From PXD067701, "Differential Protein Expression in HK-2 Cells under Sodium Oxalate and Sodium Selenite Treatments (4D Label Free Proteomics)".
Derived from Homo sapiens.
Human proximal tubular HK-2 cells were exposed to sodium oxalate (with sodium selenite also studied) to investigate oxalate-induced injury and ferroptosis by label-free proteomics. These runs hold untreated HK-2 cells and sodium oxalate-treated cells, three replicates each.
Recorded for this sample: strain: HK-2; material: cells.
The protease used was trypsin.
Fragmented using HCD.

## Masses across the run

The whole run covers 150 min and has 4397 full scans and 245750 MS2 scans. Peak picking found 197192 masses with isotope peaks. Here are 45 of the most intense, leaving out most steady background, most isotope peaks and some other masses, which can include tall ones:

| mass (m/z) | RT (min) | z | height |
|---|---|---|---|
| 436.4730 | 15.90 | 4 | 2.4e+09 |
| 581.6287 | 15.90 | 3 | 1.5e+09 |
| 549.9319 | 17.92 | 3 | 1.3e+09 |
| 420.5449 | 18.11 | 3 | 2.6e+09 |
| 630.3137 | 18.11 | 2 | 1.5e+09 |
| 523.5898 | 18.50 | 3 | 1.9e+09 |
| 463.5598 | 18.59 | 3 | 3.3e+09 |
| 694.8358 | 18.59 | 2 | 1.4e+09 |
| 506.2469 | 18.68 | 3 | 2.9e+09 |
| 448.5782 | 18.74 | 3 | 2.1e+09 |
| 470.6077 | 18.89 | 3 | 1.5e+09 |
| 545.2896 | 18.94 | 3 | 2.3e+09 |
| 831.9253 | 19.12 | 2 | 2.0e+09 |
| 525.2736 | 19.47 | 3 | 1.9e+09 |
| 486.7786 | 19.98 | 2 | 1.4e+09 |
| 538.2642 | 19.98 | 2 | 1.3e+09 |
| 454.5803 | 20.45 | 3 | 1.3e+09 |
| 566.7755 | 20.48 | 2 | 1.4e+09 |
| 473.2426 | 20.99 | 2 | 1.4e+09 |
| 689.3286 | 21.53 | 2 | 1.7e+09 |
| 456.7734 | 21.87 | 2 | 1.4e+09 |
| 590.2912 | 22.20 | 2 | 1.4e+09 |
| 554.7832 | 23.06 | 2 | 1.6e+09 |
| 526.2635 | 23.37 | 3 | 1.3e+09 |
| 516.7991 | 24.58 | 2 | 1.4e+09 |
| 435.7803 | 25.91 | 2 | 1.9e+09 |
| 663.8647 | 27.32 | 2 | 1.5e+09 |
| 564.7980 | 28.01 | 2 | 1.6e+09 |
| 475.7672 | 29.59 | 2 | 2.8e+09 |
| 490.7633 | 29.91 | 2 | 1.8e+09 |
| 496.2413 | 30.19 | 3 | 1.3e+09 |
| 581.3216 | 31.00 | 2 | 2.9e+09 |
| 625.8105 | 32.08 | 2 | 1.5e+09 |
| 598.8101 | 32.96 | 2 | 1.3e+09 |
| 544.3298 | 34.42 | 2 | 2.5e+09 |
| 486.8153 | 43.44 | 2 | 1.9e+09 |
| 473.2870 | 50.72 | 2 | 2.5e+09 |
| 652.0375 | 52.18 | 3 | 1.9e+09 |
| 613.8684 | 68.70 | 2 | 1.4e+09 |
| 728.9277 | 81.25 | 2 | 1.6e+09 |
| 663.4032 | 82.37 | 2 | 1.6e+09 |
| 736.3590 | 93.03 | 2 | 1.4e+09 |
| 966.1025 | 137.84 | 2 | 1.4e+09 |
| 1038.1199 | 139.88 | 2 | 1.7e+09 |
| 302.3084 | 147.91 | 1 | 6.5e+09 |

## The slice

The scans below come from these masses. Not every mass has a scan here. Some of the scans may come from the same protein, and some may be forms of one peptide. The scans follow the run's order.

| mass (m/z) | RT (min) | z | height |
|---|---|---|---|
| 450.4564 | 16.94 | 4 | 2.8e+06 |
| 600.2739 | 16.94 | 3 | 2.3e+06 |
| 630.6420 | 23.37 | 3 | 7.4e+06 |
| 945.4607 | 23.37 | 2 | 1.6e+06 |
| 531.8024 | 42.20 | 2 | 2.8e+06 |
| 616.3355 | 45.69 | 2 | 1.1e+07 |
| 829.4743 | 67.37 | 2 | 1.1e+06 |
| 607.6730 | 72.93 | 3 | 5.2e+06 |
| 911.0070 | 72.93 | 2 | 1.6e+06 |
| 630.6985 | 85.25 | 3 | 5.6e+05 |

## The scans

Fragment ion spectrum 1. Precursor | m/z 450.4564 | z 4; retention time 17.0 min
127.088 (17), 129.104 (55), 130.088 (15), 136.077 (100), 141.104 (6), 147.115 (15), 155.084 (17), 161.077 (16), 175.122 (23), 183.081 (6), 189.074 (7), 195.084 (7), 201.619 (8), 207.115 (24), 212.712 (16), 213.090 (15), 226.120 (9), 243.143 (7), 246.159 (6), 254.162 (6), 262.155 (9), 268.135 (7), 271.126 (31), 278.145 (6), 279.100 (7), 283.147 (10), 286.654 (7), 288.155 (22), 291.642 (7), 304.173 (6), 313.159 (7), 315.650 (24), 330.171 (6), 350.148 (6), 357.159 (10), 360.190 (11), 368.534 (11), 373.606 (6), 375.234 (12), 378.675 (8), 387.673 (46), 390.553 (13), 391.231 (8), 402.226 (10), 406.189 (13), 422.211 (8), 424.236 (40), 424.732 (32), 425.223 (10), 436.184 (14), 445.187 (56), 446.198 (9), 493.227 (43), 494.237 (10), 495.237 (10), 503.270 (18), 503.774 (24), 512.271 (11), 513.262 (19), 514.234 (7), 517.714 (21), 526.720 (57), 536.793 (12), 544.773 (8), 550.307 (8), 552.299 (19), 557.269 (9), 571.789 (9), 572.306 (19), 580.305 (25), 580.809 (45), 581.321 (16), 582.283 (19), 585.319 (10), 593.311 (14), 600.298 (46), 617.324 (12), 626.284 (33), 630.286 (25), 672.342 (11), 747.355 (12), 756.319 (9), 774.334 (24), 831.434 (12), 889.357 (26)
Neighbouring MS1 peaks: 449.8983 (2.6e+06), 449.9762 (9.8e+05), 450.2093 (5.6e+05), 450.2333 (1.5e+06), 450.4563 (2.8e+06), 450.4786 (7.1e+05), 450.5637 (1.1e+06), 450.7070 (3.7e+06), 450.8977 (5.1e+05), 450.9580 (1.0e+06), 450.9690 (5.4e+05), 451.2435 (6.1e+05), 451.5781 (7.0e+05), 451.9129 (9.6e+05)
Potential peptides:
- MRPQSFYDGSHSC[Carbamidomethyl]AR 99%
Protein: S-methyl-5'-thioadenosine phosphorylase (MTAP, Q13126)
Peaks accounted for:
mz,ion
136.08,imm. Y
175.12,y1
195.08,y3-17^2
226.12,internal PQ
246.16,y2
254.16,internal RP
271.13,b2-17
279.10,internal YD
288.16,b2
291.64,b5-18^2
315.65,y5^2
350.15,y6-18^2
387.67,y7^2
406.19,y3
436.18,y8-18^2
445.19,y8^2
446.20,precursor-17^4
493.23,y4
513.26,b4
517.71,y9-18^2
526.72,y9^2
572.31,a5
582.28,b5-18
600.30,b5
630.29,y5
747.36,b6
756.32,y13^2
774.33,y7
889.36,y8

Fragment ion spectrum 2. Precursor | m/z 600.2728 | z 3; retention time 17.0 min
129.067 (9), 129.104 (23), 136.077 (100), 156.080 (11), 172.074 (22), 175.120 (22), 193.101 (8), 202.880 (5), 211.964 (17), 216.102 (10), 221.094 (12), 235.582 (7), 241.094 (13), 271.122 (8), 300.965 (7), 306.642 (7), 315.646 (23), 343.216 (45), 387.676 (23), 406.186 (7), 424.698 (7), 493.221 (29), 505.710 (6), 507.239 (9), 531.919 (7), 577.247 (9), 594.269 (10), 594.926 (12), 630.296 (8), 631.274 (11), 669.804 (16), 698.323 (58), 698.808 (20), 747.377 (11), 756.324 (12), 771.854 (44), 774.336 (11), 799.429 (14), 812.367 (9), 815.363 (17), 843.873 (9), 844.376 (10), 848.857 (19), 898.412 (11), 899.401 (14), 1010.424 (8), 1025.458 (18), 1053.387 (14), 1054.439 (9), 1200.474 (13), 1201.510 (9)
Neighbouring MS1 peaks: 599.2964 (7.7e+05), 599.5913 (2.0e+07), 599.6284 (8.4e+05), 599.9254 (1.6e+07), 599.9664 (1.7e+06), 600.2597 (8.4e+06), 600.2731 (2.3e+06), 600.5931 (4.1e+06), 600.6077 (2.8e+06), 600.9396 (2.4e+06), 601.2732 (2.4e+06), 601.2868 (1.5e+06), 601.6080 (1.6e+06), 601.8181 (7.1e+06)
Same neutral mass as scan 1, in a different charge state and at about the same time. The peaks in common include scan 1's y1, y3, y4, y5^2, y7, y7^2 and y13^2.
Potential peptides:
- MRPQSFYDGSHSC[Carbamidomethyl]AR 99%
Protein: S-methyl-5'-thioadenosine phosphorylase (MTAP, Q13126)
Peaks accounted for:
mz,ion
136.08,imm. Y
175.12,y1
193.10,b3^2
271.12,b2-17
306.64,y5-18^2
315.65,y5^2
387.68,y7^2
406.19,y3
493.22,y4
594.27,precursor-18^3
747.38,b6
756.32,y13^2
774.34,y7
1025.46,b8

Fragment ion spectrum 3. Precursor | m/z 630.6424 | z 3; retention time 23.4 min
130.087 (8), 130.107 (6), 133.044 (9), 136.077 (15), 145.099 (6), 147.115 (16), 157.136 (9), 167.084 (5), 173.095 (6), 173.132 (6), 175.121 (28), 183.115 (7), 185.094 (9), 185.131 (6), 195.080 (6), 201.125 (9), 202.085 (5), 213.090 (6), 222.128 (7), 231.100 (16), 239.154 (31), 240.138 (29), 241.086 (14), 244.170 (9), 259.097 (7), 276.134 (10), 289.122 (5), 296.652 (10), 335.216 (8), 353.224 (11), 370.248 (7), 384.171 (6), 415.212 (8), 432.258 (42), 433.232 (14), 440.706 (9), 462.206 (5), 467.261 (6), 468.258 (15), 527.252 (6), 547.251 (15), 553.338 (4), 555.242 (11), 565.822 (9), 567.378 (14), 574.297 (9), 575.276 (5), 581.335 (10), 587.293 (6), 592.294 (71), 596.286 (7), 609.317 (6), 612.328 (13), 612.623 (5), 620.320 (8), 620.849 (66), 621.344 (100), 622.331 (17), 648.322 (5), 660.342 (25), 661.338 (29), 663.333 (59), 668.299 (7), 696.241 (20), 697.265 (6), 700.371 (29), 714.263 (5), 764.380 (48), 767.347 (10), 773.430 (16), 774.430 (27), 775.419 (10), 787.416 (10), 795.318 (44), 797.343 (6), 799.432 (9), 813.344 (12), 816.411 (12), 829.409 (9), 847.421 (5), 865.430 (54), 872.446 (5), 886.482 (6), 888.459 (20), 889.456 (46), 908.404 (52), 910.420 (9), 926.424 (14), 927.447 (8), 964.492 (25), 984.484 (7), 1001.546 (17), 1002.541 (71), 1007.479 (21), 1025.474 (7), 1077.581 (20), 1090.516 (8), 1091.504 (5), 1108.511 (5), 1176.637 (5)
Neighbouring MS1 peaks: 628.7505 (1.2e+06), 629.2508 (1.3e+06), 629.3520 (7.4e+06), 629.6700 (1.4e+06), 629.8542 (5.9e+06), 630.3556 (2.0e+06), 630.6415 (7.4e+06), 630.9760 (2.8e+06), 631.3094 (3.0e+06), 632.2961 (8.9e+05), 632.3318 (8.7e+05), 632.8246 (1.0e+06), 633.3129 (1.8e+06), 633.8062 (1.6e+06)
Potential peptides:
- EEGC[Carbamidomethyl]THVIVTTAC[Carbamidomethyl]GSLR 99%
Protein: S-methyl-5'-thioadenosine phosphorylase (MTAP, Q13126)
Peaks accounted for:
mz,ion
133.04,imm. C(cam)
175.12,y1
231.10,a2
241.09,b2-18
259.10,b2
296.65,y5^2
432.26,y4
575.28,y5-17
592.29,y5
663.33,y6
696.24,b6-18
714.26,b6
764.38,y7
795.32,b7-18
813.34,b7
816.41,y15^2
847.42,y8-18
865.43,y8
908.40,b8-18
926.42,b8
964.49,y9
1007.48,b9-18
1025.47,b9
1077.58,y10
1108.51,b10-18
1176.64,y11

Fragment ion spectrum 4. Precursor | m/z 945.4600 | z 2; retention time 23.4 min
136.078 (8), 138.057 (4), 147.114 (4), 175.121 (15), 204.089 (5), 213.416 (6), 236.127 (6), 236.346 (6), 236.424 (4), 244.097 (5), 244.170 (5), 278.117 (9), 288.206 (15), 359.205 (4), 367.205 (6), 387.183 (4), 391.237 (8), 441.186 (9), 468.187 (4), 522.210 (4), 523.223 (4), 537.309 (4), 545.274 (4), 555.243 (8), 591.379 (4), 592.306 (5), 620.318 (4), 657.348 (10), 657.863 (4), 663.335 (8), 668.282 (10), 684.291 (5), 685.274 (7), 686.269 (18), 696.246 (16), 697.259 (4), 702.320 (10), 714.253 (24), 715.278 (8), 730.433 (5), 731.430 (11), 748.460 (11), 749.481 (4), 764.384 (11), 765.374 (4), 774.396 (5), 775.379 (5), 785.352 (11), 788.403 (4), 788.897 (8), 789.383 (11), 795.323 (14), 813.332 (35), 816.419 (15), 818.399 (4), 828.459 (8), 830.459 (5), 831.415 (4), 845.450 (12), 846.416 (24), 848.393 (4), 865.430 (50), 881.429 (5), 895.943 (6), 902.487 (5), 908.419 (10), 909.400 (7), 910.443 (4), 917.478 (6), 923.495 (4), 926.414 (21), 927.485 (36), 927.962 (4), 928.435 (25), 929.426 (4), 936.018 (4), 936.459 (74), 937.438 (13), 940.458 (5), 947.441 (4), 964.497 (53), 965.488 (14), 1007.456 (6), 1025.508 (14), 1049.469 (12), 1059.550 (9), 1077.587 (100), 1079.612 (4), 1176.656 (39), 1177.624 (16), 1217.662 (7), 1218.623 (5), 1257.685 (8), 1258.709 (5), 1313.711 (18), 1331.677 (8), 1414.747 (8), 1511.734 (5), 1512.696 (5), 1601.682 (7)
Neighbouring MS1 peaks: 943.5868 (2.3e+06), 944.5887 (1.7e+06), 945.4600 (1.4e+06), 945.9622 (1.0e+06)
The same neutral mass as scan 3, at another charge and at about the same time. Recurring here: that scan's y1, y6, y7, y8, y9, y10, y11 and y15^2.
Potential peptides:
- EEGC[Carbamidomethyl]THVIVTTAC[Carbamidomethyl]GSLR 99%
Protein: S-methyl-5'-thioadenosine phosphorylase (MTAP, Q13126)
Peaks accounted for:
mz,ion
175.12,y1
288.21,y2
663.34,y6
696.25,b6-18
714.25,b6
764.38,y7
795.32,b7-18
813.33,b7
816.42,y15^2
848.39,y8-17
865.43,y8
908.42,b8-18
926.41,b8
936.46,precursor-18^2
964.50,y9
1007.46,b9-18
1077.59,y10
1176.66,y11
1313.71,y12
1414.75,y13

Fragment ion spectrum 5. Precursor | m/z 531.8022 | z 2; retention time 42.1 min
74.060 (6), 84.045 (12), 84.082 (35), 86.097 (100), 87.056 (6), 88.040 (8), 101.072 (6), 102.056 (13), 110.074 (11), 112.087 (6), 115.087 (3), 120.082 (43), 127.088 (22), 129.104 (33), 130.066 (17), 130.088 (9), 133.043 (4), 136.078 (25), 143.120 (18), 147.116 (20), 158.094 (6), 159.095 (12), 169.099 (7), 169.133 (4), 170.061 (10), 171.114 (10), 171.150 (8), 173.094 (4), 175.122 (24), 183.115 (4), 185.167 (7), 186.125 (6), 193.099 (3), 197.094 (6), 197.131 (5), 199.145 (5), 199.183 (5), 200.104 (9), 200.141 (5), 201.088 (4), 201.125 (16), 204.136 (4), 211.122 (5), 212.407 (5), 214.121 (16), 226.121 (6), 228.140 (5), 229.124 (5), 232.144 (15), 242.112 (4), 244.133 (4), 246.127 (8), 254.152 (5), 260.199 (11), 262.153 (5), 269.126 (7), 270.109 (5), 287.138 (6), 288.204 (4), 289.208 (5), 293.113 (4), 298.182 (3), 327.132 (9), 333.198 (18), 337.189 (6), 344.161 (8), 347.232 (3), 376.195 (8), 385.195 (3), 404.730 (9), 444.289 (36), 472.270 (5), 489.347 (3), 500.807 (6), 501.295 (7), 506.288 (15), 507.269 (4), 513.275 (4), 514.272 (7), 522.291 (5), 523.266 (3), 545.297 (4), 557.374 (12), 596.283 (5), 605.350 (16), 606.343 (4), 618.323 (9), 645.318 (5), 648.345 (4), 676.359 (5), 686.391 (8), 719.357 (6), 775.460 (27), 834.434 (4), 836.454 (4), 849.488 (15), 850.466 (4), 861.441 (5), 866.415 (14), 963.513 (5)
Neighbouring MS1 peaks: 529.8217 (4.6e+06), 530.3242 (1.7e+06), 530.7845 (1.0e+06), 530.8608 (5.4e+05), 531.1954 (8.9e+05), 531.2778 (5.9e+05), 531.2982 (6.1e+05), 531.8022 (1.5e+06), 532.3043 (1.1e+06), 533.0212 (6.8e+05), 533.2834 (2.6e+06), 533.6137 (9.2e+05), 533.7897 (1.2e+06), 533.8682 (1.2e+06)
Potential peptides:
- VNYEIPSLK 90%
Protein: CDK5 regulatory subunit-associated protein 3 (CDK5RAP3, Q96JB5)
Peaks accounted for:
mz,ion
84.05,imm. E-18
84.08,imm. K-17
86.10,imm. L/I
87.06,imm. N
102.06,imm. E
129.10,y1-18
130.09,y1-17
136.08,imm. Y
147.12,y1
186.13,a2
197.09,b2-17
214.12,b2
260.20,y2
298.18,internal IPS
347.23,y3
444.29,y4
557.37,y5
849.49,y7
963.51,y8

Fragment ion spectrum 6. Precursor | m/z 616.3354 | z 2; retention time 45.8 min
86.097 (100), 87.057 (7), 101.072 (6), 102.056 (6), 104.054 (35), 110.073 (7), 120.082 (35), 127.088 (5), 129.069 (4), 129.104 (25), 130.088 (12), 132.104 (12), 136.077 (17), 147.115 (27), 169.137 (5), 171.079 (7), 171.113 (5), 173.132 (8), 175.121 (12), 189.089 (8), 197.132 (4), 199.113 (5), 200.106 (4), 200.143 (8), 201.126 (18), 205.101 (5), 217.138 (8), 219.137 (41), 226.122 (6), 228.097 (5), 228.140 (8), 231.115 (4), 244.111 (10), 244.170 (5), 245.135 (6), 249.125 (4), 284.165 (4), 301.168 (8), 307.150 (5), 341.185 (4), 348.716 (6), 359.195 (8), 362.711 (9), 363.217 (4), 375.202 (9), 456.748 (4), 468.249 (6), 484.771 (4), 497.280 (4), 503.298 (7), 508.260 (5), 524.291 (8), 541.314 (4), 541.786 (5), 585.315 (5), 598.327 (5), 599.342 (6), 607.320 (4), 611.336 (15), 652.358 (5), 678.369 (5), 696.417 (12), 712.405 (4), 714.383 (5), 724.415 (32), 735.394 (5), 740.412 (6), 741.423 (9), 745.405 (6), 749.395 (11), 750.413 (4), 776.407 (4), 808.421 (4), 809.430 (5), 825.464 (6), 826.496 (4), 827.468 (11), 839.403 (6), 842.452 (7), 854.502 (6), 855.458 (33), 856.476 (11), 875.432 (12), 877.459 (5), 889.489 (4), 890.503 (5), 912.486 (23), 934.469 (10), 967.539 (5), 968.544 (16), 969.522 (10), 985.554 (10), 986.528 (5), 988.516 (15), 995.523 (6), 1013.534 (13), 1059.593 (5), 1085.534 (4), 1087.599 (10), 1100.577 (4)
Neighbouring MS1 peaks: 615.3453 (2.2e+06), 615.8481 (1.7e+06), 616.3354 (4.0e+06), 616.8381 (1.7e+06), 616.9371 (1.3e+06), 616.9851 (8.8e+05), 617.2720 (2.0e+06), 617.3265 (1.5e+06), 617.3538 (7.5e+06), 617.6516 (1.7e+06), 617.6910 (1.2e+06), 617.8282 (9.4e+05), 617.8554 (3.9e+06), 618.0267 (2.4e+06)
Potential peptides:
- SGRPVNLMGTSL 99%
Protein: CDK5 regulatory subunit-associated protein 3 (CDK5RAP3, Q96JB5)
Peaks accounted for:
mz,ion
86.10,imm. L/I
87.06,imm. N
104.05,imm. M
132.10,y1
201.13,y2-18
219.14,y2
301.17,b3
359.20,y4-18
362.71,b7^2
456.75,b9^2
497.28,b5
541.79,b11-18^2
607.32,precursor-18^2
611.34,b6
724.42,b7
735.39,y7
827.47,a8
855.46,b8
912.49,b9
995.52,b10-18
1013.53,b10
1087.60,y10
1100.58,b11

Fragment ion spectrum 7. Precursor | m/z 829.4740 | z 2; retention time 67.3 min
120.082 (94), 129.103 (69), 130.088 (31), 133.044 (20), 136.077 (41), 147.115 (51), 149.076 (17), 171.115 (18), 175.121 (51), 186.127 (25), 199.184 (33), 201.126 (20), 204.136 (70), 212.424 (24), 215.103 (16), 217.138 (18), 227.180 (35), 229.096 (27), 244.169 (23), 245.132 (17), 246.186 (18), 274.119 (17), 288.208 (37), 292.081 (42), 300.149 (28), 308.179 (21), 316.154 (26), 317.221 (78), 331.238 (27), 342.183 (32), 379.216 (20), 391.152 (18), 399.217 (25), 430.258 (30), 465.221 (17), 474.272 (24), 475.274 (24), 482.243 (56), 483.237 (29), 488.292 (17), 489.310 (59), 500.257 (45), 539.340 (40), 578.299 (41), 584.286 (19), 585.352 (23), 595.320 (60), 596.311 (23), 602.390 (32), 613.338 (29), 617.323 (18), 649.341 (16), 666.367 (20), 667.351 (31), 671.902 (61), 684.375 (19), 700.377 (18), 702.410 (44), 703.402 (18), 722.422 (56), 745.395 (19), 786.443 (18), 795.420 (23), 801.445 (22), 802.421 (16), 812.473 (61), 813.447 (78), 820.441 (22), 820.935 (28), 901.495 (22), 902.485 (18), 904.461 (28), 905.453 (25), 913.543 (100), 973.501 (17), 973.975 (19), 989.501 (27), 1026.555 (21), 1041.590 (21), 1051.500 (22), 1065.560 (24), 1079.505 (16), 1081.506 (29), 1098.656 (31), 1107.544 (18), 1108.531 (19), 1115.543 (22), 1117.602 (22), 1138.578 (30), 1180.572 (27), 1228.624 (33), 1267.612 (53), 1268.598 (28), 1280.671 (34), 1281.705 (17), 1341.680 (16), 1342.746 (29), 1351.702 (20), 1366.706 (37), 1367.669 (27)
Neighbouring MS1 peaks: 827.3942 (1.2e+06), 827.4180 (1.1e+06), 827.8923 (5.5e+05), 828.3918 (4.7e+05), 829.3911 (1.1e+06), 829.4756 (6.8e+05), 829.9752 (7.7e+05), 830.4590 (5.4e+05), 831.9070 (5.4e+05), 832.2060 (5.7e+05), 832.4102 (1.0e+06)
Potential peptides:
- VDTPFGKPSDALILGK 99%
Protein: S-methyl-5'-thioadenosine phosphorylase (MTAP, Q13126)
Peaks accounted for:
mz,ion
120.08,imm. F
129.10,y1-18
130.09,y1-17
147.12,y1
186.13,y2-18
204.14,y2
215.10,b2
316.15,b3
317.22,y3
671.90,y13^2
722.42,y14^2
745.40,b7
820.94,precursor-17^2
913.54,y9
1098.66,y11
1115.54,b11
1228.62,b12

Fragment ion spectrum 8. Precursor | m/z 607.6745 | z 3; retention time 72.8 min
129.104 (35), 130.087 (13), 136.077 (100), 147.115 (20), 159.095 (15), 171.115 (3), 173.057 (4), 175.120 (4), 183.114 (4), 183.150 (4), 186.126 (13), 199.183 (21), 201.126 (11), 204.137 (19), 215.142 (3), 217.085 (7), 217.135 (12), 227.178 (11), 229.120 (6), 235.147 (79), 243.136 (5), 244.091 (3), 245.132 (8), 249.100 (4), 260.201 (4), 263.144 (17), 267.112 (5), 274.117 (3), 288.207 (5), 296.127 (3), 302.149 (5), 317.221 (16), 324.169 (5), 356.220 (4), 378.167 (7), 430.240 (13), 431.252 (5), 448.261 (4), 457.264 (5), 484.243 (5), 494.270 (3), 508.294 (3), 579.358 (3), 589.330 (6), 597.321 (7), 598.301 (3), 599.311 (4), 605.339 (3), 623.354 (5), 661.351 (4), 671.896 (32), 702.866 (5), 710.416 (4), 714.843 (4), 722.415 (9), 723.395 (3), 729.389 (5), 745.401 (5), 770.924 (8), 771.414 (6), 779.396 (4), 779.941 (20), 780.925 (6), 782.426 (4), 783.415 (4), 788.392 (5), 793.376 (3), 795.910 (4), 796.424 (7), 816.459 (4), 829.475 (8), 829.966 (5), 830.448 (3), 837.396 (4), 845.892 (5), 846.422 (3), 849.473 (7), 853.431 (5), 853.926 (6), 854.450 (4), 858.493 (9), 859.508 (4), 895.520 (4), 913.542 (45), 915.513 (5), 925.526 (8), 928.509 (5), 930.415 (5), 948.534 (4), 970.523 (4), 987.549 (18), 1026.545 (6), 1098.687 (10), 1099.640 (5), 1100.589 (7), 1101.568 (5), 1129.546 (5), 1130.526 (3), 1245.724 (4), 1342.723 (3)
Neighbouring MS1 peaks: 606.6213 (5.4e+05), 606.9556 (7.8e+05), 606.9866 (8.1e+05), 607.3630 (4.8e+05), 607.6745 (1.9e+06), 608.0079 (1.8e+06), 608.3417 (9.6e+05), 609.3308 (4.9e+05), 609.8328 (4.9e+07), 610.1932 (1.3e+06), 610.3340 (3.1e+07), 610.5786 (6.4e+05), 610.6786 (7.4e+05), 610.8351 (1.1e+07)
Against scan 7, this peptide measures about 163.07 Da heavier. Shared peaks include scan 7's y1, y2, y3, y9, y13^2 and y14^2. Moved by the same mass: scan 7's b2 to 378.17 (b3 here).
Potential peptides:
- YVDTPFGKPSDALILGK 99%
Protein: S-methyl-5'-thioadenosine phosphorylase (MTAP, Q13126)
Peaks accounted for:
mz,ion
129.10,y1-18
130.09,y1-17
136.08,imm. Y
147.12,y1
171.12,internal LG
186.13,y2-18
199.18,internal LI-28
204.14,y2
217.09,internal DT
227.18,internal LI
235.15,a2
245.13,b2-18
263.14,b2
317.22,y3
356.22,y7-18^2
378.17,b3
448.26,y9-18^2
457.26,y9^2
484.24,internal PSDAL
623.35,y12^2
671.90,y13^2
722.42,y14^2
770.92,y15-18^2
771.41,y15-17^2
779.94,y15^2
829.48,y16^2
895.52,y9-18
913.54,y9
1245.72,y12

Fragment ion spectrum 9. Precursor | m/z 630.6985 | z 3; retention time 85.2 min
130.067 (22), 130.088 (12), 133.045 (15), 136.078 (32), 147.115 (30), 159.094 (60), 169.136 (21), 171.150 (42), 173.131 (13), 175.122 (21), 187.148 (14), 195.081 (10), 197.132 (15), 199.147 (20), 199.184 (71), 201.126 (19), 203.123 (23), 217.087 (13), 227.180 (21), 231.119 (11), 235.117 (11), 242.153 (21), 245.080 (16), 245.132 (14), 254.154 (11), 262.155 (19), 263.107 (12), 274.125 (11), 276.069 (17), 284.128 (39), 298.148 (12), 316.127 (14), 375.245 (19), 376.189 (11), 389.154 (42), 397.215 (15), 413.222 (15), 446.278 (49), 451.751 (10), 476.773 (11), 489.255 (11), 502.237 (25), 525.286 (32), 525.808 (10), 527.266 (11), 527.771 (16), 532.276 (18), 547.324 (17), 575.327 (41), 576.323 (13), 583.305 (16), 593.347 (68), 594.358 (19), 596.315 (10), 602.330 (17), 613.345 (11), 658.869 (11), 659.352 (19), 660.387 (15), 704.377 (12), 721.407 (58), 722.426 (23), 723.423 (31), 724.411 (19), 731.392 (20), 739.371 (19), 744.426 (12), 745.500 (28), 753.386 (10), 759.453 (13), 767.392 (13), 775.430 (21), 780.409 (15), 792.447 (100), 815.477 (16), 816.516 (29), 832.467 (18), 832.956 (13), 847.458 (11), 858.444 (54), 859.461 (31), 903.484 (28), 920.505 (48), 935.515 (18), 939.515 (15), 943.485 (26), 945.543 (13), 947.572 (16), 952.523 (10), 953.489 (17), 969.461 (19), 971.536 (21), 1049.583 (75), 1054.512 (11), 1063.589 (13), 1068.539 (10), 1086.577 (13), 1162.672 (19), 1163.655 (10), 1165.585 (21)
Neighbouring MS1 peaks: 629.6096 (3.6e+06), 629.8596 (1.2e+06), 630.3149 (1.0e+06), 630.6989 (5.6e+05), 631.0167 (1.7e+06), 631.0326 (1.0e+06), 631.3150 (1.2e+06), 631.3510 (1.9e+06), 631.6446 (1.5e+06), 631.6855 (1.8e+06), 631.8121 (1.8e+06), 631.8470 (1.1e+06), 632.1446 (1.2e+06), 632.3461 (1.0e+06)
Potential peptides:
- IIDC[Carbamidomethyl]LLLPHAVLQQEK 99%
Protein: Protein MMS22-like (MMS22L, Q6ZRQ5)
Peaks accounted for:
mz,ion
130.07,y2-17^2
130.09,y1-17
133.05,imm. C(cam)
147.12,y1
199.18,a2
227.18,b2
476.77,y8^2
502.24,b4
525.29,y9^2
532.28,y4
744.43,y6
815.48,y7
832.47,y14^2
935.52,y8-17
945.54,precursor^2
952.52,y8
1049.58,y9
1162.67,y10
Apparently also in the isolation window: AKDFLPADIQAQFAISR (3+), giving y1 175.12, y2 262.16, y4 446.28, b5 575.33, y5 593.35, y6 721.41, y7 792.45, b8 858.44, y8 920.51

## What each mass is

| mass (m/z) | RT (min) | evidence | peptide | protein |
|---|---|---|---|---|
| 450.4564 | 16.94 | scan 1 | MRPQSFYDGSHSC[Carbamidomethyl]AR | MTAP |
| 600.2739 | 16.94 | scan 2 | MRPQSFYDGSHSC[Carbamidomethyl]AR | MTAP |
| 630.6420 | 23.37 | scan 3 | EEGC[Carbamidomethyl]THVIVTTAC[Carbamidomethyl]GSLR | MTAP |
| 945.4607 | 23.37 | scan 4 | EEGC[Carbamidomethyl]THVIVTTAC[Carbamidomethyl]GSLR | MTAP |
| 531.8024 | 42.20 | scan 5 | VNYEIPSLK | CDK5RAP3 |
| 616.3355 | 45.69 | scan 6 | SGRPVNLMGTSL | CDK5RAP3 |
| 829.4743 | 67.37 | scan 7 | VDTPFGKPSDALILGK | MTAP |
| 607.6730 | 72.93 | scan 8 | YVDTPFGKPSDALILGK | MTAP |
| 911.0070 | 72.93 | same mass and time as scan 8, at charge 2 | YVDTPFGKPSDALILGK | MTAP |
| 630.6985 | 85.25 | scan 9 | IIDC[Carbamidomethyl]LLLPHAVLQQEK | MMS22L |

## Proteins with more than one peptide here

- Scans 1, 2, 3, 4, 7 and 8: 4 peptides of S-methyl-5'-thioadenosine phosphorylase (MTAP, Q13126). These scans cover residues 33-49, 83-99 and 119-133 of its 283 residues.
- Scans 5 and 6: 2 peptides of CDK5 regulatory subunit-associated protein 3 (CDK5RAP3, Q96JB5). These scans cover residues 122-130 and 495-506 of its 506 residues.